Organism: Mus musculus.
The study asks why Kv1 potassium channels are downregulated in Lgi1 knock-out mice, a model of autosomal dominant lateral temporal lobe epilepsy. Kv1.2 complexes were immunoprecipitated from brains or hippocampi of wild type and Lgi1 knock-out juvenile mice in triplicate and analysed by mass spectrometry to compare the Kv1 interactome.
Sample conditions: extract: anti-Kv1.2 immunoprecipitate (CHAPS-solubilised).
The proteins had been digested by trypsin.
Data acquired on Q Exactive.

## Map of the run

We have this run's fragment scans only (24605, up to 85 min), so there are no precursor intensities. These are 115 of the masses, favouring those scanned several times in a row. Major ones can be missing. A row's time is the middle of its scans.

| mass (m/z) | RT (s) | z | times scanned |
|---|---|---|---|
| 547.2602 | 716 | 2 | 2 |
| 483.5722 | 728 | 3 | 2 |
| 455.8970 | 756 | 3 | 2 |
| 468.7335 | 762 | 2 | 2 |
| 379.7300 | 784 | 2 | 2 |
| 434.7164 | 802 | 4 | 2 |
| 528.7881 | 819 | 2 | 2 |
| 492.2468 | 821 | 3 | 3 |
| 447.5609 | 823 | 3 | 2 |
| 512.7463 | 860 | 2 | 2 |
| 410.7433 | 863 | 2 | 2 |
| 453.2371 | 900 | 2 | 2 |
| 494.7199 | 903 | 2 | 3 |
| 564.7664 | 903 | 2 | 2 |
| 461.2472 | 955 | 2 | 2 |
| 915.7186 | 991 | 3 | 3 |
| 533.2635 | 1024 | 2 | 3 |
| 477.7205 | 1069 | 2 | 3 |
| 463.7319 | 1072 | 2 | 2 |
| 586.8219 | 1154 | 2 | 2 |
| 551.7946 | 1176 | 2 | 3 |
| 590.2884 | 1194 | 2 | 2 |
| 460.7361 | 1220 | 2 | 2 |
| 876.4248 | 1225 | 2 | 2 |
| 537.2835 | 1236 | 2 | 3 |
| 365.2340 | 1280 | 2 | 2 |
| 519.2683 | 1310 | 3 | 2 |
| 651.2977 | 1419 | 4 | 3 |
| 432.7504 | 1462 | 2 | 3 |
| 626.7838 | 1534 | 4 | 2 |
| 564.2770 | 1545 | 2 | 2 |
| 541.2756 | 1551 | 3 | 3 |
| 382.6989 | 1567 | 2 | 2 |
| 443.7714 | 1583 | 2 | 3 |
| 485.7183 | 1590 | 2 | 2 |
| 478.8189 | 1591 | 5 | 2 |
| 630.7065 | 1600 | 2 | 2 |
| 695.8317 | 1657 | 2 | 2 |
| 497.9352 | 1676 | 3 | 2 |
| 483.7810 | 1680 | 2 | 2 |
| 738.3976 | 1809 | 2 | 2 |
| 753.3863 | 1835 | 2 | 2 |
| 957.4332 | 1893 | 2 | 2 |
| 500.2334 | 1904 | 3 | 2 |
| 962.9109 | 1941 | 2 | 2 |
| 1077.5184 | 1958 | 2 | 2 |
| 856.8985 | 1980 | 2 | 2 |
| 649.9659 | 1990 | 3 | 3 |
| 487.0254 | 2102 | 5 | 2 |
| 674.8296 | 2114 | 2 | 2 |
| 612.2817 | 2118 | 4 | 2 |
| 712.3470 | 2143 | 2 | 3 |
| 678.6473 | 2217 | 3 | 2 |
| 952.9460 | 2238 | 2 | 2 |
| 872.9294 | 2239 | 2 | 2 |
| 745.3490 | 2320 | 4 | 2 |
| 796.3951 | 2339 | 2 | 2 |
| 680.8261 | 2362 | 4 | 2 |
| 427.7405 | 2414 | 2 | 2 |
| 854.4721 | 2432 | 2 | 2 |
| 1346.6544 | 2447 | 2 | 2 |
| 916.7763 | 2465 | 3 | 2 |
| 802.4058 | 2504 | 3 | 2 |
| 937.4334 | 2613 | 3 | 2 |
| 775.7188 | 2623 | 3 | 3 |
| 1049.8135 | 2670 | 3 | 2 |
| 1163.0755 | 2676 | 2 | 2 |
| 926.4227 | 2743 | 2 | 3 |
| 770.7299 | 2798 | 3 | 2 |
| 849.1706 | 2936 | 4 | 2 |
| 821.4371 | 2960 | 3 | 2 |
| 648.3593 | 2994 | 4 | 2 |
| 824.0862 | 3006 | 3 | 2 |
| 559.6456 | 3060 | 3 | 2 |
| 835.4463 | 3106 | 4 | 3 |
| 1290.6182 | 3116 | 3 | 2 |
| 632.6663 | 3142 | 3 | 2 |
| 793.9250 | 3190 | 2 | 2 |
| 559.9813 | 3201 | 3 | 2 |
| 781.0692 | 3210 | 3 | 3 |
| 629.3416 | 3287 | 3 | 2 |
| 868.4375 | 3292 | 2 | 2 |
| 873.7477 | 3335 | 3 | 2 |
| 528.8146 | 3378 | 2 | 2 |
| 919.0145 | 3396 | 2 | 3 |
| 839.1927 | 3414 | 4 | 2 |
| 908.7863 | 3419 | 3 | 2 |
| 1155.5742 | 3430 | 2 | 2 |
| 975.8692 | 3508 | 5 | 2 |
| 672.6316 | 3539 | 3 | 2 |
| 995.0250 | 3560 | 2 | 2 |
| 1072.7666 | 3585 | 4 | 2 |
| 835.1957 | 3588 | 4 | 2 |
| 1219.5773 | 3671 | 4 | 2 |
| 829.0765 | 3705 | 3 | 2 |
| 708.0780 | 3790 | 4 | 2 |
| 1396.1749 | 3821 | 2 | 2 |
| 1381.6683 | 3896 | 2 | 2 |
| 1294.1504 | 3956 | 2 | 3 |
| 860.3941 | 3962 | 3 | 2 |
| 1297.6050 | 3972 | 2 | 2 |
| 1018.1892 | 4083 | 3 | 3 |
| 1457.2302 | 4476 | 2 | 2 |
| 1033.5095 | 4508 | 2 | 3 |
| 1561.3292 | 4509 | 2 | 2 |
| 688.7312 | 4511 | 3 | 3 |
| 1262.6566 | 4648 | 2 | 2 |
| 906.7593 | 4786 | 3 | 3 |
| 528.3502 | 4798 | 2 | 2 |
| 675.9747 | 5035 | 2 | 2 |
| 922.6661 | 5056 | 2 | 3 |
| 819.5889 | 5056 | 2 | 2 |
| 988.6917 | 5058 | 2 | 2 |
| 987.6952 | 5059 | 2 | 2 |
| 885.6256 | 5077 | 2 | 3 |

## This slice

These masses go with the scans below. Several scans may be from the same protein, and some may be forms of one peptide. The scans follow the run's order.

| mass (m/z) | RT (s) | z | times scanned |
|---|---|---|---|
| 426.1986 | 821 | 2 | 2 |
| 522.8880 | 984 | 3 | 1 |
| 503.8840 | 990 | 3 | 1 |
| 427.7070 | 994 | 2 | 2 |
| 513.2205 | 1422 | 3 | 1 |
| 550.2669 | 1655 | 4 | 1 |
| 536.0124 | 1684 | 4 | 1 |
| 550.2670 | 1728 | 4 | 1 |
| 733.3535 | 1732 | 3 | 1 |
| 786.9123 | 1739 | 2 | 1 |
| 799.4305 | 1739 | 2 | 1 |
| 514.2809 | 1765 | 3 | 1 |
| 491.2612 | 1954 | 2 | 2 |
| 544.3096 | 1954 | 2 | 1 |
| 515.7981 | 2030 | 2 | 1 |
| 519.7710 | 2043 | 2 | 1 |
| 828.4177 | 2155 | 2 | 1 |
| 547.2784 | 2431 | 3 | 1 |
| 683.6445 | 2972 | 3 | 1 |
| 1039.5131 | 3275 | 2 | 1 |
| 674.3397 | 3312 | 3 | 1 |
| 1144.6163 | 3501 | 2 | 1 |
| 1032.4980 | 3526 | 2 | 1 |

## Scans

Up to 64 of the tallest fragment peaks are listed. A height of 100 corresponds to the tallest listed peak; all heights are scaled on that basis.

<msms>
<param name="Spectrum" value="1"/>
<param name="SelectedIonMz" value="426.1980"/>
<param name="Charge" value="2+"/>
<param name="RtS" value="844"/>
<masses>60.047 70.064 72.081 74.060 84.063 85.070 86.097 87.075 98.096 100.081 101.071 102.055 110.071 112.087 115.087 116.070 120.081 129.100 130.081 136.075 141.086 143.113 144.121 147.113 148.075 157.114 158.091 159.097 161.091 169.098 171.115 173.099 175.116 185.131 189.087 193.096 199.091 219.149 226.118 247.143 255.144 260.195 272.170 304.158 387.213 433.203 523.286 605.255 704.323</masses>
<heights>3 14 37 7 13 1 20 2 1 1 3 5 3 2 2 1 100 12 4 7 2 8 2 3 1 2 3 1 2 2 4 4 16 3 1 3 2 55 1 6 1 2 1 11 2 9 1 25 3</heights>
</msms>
Hits: {"FVGDEER": "95%"}
Fragment assignments: immonium F 120.081, a2 219.149, immonium V 72.081, y5 605.255, y1 175.116, y2 304.158, y3 433.203, b2 247.143, immonium E 102.055, y1-NH3 158.091, y6 704.323, immonium R-NH3 112.087

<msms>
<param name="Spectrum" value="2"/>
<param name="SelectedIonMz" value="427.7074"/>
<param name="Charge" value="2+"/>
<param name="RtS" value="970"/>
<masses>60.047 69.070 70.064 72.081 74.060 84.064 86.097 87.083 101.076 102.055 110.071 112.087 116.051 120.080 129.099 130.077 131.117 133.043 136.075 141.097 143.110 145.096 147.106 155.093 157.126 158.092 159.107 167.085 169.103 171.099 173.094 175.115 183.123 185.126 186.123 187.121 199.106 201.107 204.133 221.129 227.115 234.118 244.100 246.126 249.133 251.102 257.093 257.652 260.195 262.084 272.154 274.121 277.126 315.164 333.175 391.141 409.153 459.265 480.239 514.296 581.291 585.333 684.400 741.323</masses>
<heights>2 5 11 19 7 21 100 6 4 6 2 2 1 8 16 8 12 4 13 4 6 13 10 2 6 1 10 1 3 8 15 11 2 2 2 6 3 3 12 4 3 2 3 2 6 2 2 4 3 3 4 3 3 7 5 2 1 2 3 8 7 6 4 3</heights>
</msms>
Hits: {"IC[Carbamidomethyl]TFEGK": "99%"}
Fragment assignments: immonium L/I 86.097, y2 204.133, immonium F 120.080, immonium T 74.060, y3-H2O 315.164, y5 581.291, immonium E 102.055, y3 333.175, immonium C(cam) 133.043, y6 741.323, y4 480.239, b2 274.121, a2 246.126, y2-H2O 186.123, internal-C[Carbamidomethyl]TF-H2O 391.141, internal-C[Carbamidomethyl]TF 409.153

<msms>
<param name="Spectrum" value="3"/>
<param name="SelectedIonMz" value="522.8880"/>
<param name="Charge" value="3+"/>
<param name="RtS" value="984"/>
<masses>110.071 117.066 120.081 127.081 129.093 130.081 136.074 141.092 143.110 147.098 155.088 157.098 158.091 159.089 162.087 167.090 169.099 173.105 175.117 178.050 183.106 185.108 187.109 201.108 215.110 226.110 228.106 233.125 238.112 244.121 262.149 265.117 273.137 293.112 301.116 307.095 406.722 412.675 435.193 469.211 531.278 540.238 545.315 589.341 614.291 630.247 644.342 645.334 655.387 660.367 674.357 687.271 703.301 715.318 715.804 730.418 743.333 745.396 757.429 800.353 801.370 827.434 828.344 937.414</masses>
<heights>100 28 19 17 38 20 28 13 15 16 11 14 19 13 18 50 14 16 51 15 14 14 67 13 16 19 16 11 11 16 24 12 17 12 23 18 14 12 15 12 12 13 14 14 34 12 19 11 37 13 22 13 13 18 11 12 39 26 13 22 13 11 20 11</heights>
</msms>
Hits: {"HYEAEH[Carbamidomethyl]EFYER": "65%", "HYEAEHE[Carbamidomethyl]FYER": "5%"}
Fragment assignments, taking the likeliest candidate: immonium H 110.071, y1 175.117, y5 743.333, y4 614.291, immonium Y 136.074, y1-NH3 158.091, immonium F 120.081, a2 273.137, b5 630.247, b6++ 412.675, y6++ 469.211, y6 937.414

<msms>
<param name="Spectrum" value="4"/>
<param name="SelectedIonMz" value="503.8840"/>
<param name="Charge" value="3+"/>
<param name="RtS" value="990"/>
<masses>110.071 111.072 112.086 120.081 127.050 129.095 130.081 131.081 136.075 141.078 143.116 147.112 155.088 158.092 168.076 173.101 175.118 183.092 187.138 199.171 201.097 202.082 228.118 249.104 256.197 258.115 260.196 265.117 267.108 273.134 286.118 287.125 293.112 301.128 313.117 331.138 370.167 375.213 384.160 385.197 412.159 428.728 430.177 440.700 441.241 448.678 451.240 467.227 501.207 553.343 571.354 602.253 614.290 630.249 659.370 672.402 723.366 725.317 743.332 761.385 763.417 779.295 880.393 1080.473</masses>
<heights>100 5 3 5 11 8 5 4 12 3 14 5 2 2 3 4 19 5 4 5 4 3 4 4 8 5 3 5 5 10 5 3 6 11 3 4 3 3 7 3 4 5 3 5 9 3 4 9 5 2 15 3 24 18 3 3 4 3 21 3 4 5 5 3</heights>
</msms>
Hits: {"HYEAEHEFYER": "99%"}
Fragment assignments: immonium H 110.071, y4 614.290, y5 743.332, y1 175.118, b5 630.249, immonium Y 136.075, b2 301.128, a2 273.134, y3 467.227, b6++ 384.160, internal-YE 293.112, y6 880.393, internal-YE-CO 265.117, immonium F 120.081, y6++ 440.700, b4 501.207, internal-EH 267.108, b3-H2O 412.159, a5 602.253, b7++ 448.678, y5-H2O 725.317, immonium R-NH3 112.086, y8 1080.473, y1-NH3 158.092

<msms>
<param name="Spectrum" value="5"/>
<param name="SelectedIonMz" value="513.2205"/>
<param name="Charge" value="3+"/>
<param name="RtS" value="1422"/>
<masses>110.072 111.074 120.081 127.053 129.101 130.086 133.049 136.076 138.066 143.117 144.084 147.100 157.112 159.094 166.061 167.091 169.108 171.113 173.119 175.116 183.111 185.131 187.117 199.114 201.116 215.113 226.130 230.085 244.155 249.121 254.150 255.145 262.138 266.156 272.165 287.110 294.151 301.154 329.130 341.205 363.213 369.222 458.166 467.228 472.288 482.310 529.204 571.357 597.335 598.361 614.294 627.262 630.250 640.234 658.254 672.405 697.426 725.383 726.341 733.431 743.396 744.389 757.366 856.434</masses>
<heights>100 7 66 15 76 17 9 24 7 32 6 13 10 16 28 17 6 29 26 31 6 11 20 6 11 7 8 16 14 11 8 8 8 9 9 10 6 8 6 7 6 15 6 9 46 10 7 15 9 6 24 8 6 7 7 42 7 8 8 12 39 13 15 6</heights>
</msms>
Relative to scan 4, the neutral mass is about 28.01 Da heavier. Shared peaks include scan 4's y1, y3 and y4. Moved by the same mass: that scan's b2 to 329.130, b4 to 529.204, b5 to 658.254.
Hits: {"[Formyl]-HYEAEHEFYER": "65%"}
Fragment assignments: immonium H 110.072, immonium F 120.081, y1 175.116, b1 166.061, y4 614.294, immonium Y 136.076, y3 467.228, b4 529.204, a1 138.066, b5 658.254, immonium H iso1 111.074, b5-H2O 640.234, b3 458.166, b2 329.130, a5 630.250

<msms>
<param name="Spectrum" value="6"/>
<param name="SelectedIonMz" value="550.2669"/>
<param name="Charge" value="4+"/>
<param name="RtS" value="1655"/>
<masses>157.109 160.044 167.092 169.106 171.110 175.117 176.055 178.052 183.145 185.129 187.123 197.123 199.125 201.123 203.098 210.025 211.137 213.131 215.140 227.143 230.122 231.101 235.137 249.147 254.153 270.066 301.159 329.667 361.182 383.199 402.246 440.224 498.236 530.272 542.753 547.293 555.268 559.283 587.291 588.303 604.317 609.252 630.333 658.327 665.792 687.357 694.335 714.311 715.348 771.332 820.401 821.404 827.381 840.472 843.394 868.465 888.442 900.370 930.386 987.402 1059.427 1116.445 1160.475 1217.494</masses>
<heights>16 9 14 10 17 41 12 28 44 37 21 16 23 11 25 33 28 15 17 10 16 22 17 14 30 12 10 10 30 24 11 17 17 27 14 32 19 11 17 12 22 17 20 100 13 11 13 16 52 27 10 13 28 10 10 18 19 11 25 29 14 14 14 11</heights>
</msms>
Hits: {"RPEFQPLLTESE[Carbamidomethyl]SEHGER": "30%", "RPEFQPLLTESESE[Carbamidomethyl]HGER": "30%", "RPEFQPLLTESESEH[Carbamidomethyl]GER": "15%"}
Fragment assignments, taking the likeliest candidate: b5 658.327, y1 175.117, y3 361.182, y8 987.402, b4 530.272, b3 383.199, a5 630.333, b7 868.465, y4 498.236, y10++ 609.252, y6 714.311, y1-H2O 157.109, y9 1116.445, y11++ 665.792, y10 1217.494, y7 900.370, b5++ 329.667

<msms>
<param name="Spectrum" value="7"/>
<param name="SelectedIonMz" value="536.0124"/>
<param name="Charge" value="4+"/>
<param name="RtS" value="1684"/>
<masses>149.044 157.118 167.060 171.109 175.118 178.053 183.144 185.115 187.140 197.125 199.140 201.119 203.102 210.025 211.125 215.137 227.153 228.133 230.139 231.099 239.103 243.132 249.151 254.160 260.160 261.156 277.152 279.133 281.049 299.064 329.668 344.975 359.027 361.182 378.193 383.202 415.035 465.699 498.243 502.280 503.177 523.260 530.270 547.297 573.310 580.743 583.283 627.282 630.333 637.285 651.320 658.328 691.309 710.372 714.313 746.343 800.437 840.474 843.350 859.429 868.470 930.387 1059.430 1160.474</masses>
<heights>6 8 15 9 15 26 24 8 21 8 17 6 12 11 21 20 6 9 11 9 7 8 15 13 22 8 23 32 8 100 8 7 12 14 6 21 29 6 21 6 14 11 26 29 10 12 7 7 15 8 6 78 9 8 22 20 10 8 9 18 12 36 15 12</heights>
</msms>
Hits: {"RPEFQPLLTESESEHGER": "99%"}
Fragment assignments: b5 658.328, y8 930.387, b4 530.270, y6 714.313, b3 383.202, y4 498.243, y9 1059.430, y1 175.118, a5 630.333, y3 361.182, b2 254.160, y10 1160.474, b7 868.470, y10++ 580.743, y7 843.350, b5++ 329.668, a7 840.474, y11++ 637.285, y5 627.282, y8++ 465.699, b6++ 378.193

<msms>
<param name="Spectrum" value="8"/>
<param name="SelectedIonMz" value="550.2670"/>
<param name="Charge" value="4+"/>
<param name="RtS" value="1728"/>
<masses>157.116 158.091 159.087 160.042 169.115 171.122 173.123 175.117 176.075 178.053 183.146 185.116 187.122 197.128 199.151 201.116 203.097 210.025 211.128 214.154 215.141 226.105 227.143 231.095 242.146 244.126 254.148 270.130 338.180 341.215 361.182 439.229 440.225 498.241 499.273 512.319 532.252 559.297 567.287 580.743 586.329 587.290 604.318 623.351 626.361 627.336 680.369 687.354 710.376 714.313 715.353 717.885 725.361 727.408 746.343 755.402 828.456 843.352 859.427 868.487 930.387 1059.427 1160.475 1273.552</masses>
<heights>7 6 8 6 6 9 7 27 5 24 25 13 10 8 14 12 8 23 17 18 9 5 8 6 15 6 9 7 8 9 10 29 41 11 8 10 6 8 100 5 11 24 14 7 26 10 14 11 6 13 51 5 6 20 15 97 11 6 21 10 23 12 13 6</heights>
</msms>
Compared with scan 7, the neutral mass is about 57.02 Da heavier. Recurring here: scan 7's y3, y4, y6, y7, y8, y9, y10 and y10++. Shifted by that mass: scan 7's b3 to 440.225, b4 to 587.290, b5 to 715.353.
Hits: {"[Carbamidomethyl]-RPEFQPLLTESESEHGER": "65%", "RPE[Carbamidomethyl]FQPLLTESESEHGER": "5%"}
Fragment assignments, taking the likeliest candidate: b5 715.353, b3 440.225, y1 175.117, b4 587.290, y8 930.387, y6 714.313, y10 1160.475, y9 1059.427, a5 687.354, y4 498.241, y3 361.182, a4 559.297, y11 1273.552, y1-NH3 158.091, y7 843.352, y10++ 580.743

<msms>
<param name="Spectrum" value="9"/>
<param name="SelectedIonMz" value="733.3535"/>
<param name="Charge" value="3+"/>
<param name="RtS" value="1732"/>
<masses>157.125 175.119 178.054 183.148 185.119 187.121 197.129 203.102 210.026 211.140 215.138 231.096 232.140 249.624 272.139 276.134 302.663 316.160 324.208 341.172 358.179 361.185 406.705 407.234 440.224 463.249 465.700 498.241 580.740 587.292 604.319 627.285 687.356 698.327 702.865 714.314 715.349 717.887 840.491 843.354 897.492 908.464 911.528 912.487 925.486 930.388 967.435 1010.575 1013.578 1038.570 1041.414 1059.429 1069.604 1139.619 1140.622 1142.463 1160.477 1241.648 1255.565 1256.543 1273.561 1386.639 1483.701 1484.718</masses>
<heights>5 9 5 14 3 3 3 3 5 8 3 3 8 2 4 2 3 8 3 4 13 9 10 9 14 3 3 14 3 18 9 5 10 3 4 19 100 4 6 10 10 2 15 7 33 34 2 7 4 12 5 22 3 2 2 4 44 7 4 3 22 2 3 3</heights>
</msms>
Against scan 7, the neutral mass is about 57.02 Da heavier. Recurring here: scan 7's y5, y6, y7, y8, y8++, y9, y10 and y10++. Shifted by that mass, divided by the ion's charge: that scan's b3 to 440.224, b4 to 587.292, b5 to 715.349, b5++ to 358.179, b6++ to 406.705.
Hits: {"[Carbamidomethyl]-RPEFQPLLTESESEHGER": "70%"}
Fragment assignments: b5 715.349, y10 1160.477, y8 930.388, b7 925.486, y11 1273.561, y9 1059.429, y6 714.314, b4 587.292, y4 498.241, b3 440.224, b5++ 358.179, b8 1038.570, a5 687.356, a7 897.492, y7 843.354, b6++ 406.705, y3 361.185, y1 175.119, a8 1010.575, y9-H2O 1041.414, y5 627.285, y10-H2O 1142.463, y13 1483.701, y11-NH3 1256.543, internal-TE 231.096, y8++ 465.700, b7++ 463.249, b5-NH3 698.327, y10++ 580.740, internal-LT-H2O 197.129, internal-LT 215.138, internal-TE-CO 203.102, b9 iso1 1140.622, b7-NH3 908.464, b9 1139.619, y4++ 249.624, y12 1386.639, internal-FQ 276.134

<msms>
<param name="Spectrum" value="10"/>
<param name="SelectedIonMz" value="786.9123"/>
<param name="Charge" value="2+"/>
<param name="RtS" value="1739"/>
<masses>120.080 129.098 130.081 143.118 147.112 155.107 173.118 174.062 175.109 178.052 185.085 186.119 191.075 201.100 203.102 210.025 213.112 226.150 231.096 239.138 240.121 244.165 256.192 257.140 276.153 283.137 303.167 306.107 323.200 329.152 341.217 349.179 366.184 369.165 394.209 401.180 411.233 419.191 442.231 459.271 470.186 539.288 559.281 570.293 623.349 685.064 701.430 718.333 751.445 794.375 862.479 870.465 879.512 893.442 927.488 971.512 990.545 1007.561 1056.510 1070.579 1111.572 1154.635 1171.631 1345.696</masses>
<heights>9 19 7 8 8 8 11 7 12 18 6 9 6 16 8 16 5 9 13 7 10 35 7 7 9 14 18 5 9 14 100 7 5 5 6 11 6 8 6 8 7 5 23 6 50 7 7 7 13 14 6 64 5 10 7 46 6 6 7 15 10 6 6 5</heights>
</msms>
Hits: {"LSW[Dioxidation]FQQKPGQPPK": "85%"}
Fragment assignments: y3 341.217, y6 623.349, y2 244.165, y7 751.445, b3-H2O 401.180, immonium F 120.080, b3 419.191, y1 147.112, y9 1007.561, y10 1154.635, y8-NH3 862.479, internal-QKPG 411.233

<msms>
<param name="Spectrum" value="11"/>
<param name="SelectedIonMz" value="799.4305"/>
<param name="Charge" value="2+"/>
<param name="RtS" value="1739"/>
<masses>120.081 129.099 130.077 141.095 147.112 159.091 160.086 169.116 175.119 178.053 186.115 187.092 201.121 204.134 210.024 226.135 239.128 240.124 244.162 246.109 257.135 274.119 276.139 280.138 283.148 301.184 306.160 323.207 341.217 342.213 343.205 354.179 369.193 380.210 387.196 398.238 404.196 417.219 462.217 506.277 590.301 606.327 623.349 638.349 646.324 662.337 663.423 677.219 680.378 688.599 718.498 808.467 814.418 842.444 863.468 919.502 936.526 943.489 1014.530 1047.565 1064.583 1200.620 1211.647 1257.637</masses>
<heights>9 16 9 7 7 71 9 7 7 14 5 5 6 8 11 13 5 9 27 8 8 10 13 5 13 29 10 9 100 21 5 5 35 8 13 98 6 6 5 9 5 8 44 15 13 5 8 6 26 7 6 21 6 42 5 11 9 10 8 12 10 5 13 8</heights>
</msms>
Against scan 10, the neutral mass is about 25.04 Da heavier. Recurring here: scan 10's y1, y2, y3 and y6.
Hits: {"LSWFQQK[Carbamidomethyl]PGQPPK": "75%"}
Fragment assignments: y3 341.217, immonium W 159.091, y6 623.349, b3-H2O 369.193, y2 244.162, y7 808.467, y10 1211.647, b3 387.196, y9-NH3 1047.565, y8-NH3 919.502, internal-SW 274.119, y9 1064.583, immonium F 120.081, y3-H2O 323.207, y8 936.526, b10 1257.637, y10++ 606.327, y1 147.112, b2 201.121, b5 662.337

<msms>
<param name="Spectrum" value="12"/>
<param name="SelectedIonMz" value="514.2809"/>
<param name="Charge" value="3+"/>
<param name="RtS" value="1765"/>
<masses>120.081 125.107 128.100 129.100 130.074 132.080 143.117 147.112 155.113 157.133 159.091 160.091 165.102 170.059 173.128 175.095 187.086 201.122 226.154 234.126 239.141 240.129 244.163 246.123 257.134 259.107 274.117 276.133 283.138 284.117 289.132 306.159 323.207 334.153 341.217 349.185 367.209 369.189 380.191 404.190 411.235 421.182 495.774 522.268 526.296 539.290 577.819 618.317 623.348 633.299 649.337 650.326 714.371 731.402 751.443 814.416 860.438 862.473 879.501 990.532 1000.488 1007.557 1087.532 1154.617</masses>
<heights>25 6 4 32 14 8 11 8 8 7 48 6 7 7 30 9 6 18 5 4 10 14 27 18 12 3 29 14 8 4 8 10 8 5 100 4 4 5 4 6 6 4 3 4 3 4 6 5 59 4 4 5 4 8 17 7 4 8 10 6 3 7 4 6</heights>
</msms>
Compared with scan 10, this peptide measures about 31.99 Da lighter. Recurring here: scan 10's y1, y2, y3, y6, y7, y9 and y10.
Hits: {"LSWFQQKPGQPPK": "99%"}
Fragment assignments: y3 341.217, y6 623.348, immonium W 159.091, a2 173.128, internal-SW 274.117, y2 244.163, immonium F 120.081, b2 201.122, internal-SW-CO 246.123, y7 751.443, internal-FQ 276.133, y8 879.501, internal-WF-CO 306.159, internal-PGQ 283.138, y8-NH3 862.473, y3-H2O 323.207, y1 147.112, y9 1007.557, internal-QKPG 411.235, internal-FQQ 404.190, y9-NH3 990.532, y10 1154.617, y10++ 577.819, internal-WF 334.153, y2-H2O 226.154, b3-H2O 369.189, y12++ 714.371, internal-PGQP 380.191, b11++ 649.337, internal-SWF 421.182, y9-NH3++ 495.774, y5 526.296

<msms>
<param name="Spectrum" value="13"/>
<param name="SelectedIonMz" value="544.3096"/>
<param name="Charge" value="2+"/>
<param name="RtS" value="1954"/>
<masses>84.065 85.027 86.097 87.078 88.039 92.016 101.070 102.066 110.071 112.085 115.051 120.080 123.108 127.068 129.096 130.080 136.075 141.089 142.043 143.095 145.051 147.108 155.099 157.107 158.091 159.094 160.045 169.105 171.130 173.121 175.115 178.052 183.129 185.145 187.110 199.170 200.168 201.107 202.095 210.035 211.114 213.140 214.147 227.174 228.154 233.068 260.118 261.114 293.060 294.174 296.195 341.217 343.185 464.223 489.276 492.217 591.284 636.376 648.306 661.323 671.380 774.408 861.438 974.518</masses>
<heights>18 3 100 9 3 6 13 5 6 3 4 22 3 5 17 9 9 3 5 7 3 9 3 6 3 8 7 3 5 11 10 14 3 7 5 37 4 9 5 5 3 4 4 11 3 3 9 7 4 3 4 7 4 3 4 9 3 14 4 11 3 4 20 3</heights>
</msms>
Hits: {"ILSID[Carbamidomethyl]SNLR": "75%"}
Fragment assignments: immonium L/I 86.097, y7 861.438, y5 661.323, b2 227.174, y1-H2O 157.107, y4 489.276, y6 774.408, b3-H2O 296.195, y1-NH3 158.091, y8 974.518

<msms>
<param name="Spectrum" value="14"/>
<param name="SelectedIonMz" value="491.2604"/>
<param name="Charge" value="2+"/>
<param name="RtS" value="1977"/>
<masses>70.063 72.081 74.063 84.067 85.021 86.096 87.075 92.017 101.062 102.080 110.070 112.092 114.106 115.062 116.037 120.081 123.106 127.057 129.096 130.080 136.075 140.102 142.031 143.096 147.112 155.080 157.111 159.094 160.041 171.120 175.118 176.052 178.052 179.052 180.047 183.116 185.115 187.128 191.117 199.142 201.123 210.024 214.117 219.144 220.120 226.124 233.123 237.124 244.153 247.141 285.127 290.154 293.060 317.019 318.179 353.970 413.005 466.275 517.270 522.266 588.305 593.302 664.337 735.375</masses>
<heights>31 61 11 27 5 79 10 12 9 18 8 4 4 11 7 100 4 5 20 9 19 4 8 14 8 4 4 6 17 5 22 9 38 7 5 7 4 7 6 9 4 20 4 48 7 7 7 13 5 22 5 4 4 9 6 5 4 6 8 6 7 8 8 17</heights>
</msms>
Hits: {"VFAAAAFER": "99%"}
Fragment assignments: immonium F 120.081, immonium V 72.081, b2 247.141, y1 175.118, y7 735.375, y6 664.337, y5 593.302, y4 522.266, b3 318.179, internal-AAA 214.117

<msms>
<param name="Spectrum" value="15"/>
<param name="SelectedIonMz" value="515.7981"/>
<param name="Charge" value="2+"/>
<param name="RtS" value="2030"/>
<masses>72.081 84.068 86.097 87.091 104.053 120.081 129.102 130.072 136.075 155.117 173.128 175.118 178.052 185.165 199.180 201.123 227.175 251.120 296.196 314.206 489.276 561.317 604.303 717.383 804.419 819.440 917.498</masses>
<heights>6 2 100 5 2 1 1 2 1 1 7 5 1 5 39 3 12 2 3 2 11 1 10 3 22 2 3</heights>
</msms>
Hits: {"ILSIDSNLR": "99%"}
Fragment assignments: immonium L/I 86.097, a2 199.180, y7 804.419, b2 227.175, y4 489.276, y5 604.303, internal-LS-CO 173.128, y1 175.118, internal-LS 201.123, b3-H2O 296.196, y6 717.383, y8 917.498, b3 314.206

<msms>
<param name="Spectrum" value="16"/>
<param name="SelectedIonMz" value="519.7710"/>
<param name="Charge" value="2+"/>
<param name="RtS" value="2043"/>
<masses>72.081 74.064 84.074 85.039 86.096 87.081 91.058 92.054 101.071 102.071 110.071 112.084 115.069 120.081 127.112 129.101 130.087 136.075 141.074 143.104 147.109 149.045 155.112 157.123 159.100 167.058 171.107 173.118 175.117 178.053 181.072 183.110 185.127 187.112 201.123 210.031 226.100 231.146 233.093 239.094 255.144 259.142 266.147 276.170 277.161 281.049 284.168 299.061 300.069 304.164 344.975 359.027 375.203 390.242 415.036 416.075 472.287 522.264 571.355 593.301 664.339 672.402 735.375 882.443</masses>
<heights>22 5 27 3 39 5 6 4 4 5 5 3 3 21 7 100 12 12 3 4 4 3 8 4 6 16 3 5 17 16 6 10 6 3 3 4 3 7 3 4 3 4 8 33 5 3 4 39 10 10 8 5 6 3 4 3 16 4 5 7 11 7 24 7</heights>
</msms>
Compared with scan 14, this peptide measures about 57.02 Da heavier. Recurring here: that scan's y1, y4, y5 and y6. Moved by the same mass: scan 14's b2 to 304.164, b3 to 375.203.
Hits: {"[Carbamidomethyl]-VFAAAAFER": "90%"}
Fragment assignments: a1 129.101, a2 276.170, b7 735.375, immonium V 72.081, immonium F 120.081, y1 175.117, y6 664.339, b2 304.164, y8 882.443, y5 593.301, b3 375.203, y4 522.264

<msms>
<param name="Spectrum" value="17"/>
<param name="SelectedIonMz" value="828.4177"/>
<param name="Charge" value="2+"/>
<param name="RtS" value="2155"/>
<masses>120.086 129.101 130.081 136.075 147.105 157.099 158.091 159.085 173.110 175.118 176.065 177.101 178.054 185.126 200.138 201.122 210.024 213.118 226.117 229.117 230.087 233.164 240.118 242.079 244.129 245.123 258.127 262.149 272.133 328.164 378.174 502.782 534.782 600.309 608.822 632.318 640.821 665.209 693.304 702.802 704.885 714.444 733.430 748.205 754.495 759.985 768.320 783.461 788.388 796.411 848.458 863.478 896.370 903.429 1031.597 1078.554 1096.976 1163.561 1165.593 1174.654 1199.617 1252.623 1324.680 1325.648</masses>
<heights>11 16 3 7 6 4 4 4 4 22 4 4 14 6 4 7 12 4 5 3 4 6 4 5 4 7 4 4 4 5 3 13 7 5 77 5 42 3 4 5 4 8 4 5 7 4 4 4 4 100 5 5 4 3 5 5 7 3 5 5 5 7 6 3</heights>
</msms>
Hits: {"IFDPDRYQM[Oxidation]VISR": "90%"}
Fragment assignments: parent-CH4SO++ 796.411, y10-CH4SO++ 608.822, y10++ 640.821, y1 175.118, y8-CH4SO++ 502.782, immonium Y 136.075, y2-NH3 245.123, y8++ 534.782, a2 233.164, y7-CH4SO 848.458, y9-H2O 1165.593, y10-NH3++ 632.318, y2 262.149, y1-NH3 158.091

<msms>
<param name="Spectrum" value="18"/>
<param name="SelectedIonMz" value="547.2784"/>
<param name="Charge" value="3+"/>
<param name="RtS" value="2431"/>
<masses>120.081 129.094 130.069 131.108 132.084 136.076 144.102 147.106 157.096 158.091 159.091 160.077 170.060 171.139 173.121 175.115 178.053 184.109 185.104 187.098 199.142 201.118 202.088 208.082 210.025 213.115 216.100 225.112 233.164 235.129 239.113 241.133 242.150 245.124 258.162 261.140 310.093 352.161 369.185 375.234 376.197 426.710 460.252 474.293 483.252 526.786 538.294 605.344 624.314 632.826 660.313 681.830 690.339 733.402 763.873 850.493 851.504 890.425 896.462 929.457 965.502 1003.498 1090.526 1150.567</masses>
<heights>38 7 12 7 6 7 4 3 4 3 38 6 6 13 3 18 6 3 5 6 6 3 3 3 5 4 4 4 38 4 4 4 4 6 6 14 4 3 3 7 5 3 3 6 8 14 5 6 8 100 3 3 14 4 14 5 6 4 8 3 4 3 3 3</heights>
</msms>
Hits: {"IFDPDRYQMVISR": "99%"}
Fragment assignments: y10++ 632.826, a2 233.164, immonium F 120.081, y12++ 763.873, y8++ 526.786, y11++ 690.339, y10-NH3++ 624.314, y7 896.462, immonium Y 136.076, y3 375.234, y2-NH3 245.124, y5 605.344, y6 733.402, y1-NH3 158.091, internal-PDR 369.185, internal-PDRYQ 660.313, y9-NH3 1150.567, y11-NH3++ 681.830

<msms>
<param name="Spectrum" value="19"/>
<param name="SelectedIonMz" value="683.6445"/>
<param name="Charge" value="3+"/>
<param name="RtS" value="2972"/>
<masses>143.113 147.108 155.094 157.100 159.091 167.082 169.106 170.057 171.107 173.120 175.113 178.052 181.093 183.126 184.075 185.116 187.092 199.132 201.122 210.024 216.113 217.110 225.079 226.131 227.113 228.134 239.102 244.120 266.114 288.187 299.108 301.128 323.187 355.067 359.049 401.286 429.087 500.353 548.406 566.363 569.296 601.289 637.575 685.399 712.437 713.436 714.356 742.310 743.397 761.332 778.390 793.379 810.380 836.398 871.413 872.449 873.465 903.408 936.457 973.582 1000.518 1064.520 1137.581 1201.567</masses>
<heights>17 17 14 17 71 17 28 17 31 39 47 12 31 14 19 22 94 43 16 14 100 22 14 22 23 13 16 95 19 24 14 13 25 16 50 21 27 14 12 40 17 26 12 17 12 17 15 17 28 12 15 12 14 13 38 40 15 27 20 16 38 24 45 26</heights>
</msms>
Hits: {"GWGEGDFVHQC[Carbamidomethyl]M[Oxidation]EVLLR": "99%"}
Fragment assignments: a2 216.113, immonium W 159.091, y9-CH4SO 1137.581, y15-CH4SO++ 871.413, y8-CH4SO 1000.518, y15++ 903.408, y9 1201.567, y9++ 601.289, y8 1064.520, y3 401.286, y7 936.457, y13++ 810.380, y4 500.353, b3 301.128

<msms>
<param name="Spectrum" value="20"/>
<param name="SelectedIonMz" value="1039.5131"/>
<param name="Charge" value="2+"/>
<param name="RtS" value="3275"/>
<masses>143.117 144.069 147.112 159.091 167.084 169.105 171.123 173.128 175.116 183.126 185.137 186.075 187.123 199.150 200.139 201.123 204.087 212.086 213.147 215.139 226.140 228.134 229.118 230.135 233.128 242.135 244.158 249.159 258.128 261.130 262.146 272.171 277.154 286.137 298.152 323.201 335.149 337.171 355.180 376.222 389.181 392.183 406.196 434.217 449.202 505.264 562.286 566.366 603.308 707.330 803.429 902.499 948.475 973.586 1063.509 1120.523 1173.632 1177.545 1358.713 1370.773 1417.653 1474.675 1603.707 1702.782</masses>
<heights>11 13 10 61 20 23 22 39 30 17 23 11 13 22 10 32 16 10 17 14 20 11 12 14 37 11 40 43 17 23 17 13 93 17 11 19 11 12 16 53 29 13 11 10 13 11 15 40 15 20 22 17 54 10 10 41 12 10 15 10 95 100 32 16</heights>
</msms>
Hits: {"YLVVE[Carbamidomethyl]PAEGDGALC[Carbamidomethyl]LVC[Carbamidomethyl]R": "35%", "YLVVEPAE[Carbamidomethyl]GDGALC[Carbamidomethyl]LVC[Carbamidomethyl]R": "35%"}
Fragment assignments, taking the likeliest candidate: y13 1417.653, b2 277.154, y8 948.475, b3 376.222, a2 249.159, y10 1120.523, y14 1603.707, y1 175.116, y5 707.330, y15 1702.782, y2 335.149, y9 1063.509, y3 434.217

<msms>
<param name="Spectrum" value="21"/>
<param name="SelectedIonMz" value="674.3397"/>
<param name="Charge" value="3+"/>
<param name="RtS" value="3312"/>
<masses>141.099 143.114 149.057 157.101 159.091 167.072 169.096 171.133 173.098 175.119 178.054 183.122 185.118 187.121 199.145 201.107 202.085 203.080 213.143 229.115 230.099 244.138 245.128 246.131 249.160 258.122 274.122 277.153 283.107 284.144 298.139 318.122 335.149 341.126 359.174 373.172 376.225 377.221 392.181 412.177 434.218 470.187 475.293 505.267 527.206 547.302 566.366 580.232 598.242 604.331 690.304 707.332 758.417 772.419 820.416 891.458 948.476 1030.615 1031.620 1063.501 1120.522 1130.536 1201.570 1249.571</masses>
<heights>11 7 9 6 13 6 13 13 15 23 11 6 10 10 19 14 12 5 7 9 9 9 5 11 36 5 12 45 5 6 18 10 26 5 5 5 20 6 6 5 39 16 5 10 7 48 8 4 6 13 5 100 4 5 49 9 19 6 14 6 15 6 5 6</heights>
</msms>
Hits: {"YLVVEPAEGDGALC[Carbamidomethyl]LVC[Carbamidomethyl]R": "90%"}
Fragment assignments: y5 707.332, y6 820.416, y4 547.302, b2 277.153, y3 434.218, a2 249.160, y2 335.149, y1 175.119, b3 376.225, y8 948.476, internal-VV 199.145, internal-EPA 298.139, internal-PAEGD 470.187, y10 1120.522, b5 604.331, internal-PA 169.096, internal-LC[Carbamidomethyl] 274.122, y2-NH3 318.122, y7 891.458, internal-PAEGDG 527.206, y9 1063.501, b11 1130.536, y11 1249.571, b7 772.419, b4 475.293, y5-NH3 690.304, b12 1201.570

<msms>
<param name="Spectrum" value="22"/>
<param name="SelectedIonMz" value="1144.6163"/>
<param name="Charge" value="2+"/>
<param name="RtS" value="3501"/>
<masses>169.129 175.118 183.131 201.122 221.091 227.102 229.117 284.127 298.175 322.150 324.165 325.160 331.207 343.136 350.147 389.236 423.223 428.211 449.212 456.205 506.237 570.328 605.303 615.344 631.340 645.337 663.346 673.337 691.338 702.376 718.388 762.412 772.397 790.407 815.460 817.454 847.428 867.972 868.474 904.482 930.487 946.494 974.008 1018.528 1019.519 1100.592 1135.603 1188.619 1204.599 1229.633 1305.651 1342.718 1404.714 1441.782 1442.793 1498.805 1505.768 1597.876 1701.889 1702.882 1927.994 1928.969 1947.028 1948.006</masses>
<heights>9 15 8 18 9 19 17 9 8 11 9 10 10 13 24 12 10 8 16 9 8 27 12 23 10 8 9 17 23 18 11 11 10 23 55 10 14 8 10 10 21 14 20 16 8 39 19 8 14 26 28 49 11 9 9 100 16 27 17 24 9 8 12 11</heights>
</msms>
Hits: {"EVLPDHVGVLEGIDLSPEITR": "99%"}
Fragment assignments: y14 1498.805, y7 815.460, y12 1342.718, y10 1100.592, y15 1597.876, y11 1229.633, internal-PDH 350.147, y5 615.344, b7 790.407, b6 691.338, y8 930.487, y18++ 974.008, internal-PE 227.102, parent-H2O++ 1135.603, a2 201.122, y6 702.376, b2 229.117, internal-PDHV 449.212, y1 175.118, b8 847.428, b9 946.494, internal-PDHVGV 605.303, y18 1947.028, a7 762.412, y16++ iso1 868.474, b7-H2O 772.397, y13 iso1 1442.793, y13 1441.782, y12-NH3++ 663.346, b11 1188.619, internal-LSP 298.175, y16++ 867.972, internal-PDHVG 506.237

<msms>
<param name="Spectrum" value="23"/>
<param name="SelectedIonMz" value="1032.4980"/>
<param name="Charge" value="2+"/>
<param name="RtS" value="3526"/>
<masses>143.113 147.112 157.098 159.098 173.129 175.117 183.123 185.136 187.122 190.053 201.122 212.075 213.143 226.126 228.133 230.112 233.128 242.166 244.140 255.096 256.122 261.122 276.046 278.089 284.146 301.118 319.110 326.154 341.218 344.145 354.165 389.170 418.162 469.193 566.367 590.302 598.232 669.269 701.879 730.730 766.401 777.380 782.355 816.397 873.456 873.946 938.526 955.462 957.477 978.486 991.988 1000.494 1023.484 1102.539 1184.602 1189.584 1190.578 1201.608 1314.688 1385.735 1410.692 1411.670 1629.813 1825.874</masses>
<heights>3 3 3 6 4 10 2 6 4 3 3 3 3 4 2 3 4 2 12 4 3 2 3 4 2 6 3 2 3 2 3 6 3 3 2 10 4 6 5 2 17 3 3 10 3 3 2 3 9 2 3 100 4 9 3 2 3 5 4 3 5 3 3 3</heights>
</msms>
Hits: {"[Acetyl]-M[Oxidation]EVDEALVFRPEWTQR": "90%"}
Fragment assignments: parent-CH4SO++ 1000.494, y12++ 766.401, y1 175.117, y6 816.397, y4 590.302, y8-NH3 1102.539, b6-CH4SO 669.269, y9-NH3 1201.608, y11++ 701.879, b12-CH4SO 1410.692, b5-CH4SO 598.232, b2-CH4SO 255.096, parent-H2O++ 1023.484, y10-NH3 1314.688, y14++ 873.456, b3-CH4SO 354.165, y7-NH3 955.462, b3 418.162, b7-CH4SO 782.355, b1 190.053, b4-CH4SO 469.193, y11-NH3 1385.735, b15-CH4SO 1825.874, internal-EVD 344.145

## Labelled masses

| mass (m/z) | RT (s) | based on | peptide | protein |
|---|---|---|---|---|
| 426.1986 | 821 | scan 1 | FVGDEER | Epm2aip1 |
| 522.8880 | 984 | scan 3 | HYEAEH[Carbamidomethyl]EFYER (uncertain) | Epm2aip1, if the peptide is right |
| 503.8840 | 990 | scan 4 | HYEAEHEFYER | Epm2aip1 |
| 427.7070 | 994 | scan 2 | IC[Carbamidomethyl]TFEGK | Epm2aip1 |
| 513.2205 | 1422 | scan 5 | [Formyl]-HYEAEHEFYER (uncertain) | Epm2aip1, if the peptide is right |
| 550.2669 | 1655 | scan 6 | RPEFQPLLTESE[Carbamidomethyl]SEHGER (only a guess) | Epm2aip1, if the peptide is right |
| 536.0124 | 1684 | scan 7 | RPEFQPLLTESESEHGER | Epm2aip1 |
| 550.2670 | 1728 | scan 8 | [Carbamidomethyl]-RPEFQPLLTESESEHGER (uncertain) | Epm2aip1, if the peptide is right |
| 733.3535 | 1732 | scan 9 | [Carbamidomethyl]-RPEFQPLLTESESEHGER (uncertain) | Epm2aip1, if the peptide is right |
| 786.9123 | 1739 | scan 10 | LSW[Dioxidation]FQQKPGQPPK | - |
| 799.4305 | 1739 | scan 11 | LSWFQQK[Carbamidomethyl]PGQPPK (uncertain) | - |
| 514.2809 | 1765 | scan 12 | LSWFQQKPGQPPK | - |
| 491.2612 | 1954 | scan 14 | VFAAAAFER | Epm2aip1 |
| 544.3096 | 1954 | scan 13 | ILSID[Carbamidomethyl]SNLR (uncertain) | Epm2aip1, if the peptide is right |
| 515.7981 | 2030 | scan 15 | ILSIDSNLR | Epm2aip1 |
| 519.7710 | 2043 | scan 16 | [Carbamidomethyl]-VFAAAAFER | Epm2aip1 |
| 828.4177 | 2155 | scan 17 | IFDPDRYQM[Oxidation]VISR | Epm2aip1 |
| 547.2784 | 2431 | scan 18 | IFDPDRYQMVISR | Epm2aip1 |
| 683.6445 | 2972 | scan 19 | GWGEGDFVHQC[Carbamidomethyl]M[Oxidation]EVLLR | Epm2aip1 |
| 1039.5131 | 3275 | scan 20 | YLVVE[Carbamidomethyl]PAEGDGALC[Carbamidomethyl]LVC[Carbamidomethyl]R (only a guess) | Epm2aip1, if the peptide is right |
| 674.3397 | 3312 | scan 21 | YLVVEPAEGDGALC[Carbamidomethyl]LVC[Carbamidomethyl]R | Epm2aip1 |
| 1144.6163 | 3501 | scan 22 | EVLPDHVGVLEGIDLSPEITR | Epm2aip1 |
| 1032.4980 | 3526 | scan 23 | [Acetyl]-M[Oxidation]EVDEALVFRPEWTQR | Epm2aip1 |

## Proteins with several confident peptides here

- Scans 1, 2, 4, 7, 14, 15, 16, 17, 18, 19, 21, 22 and 23: 11 peptides of EPM2A-interacting protein 1 (Epm2aip1, Q8VEH5). These scans cover residues 10-43, 57-74, 115-152, 155-163, 316-333, 404-419 and 455-467 of its 606 residues. Scans 3, 5, 6, 8, 9, 13 and 20 may belong here too.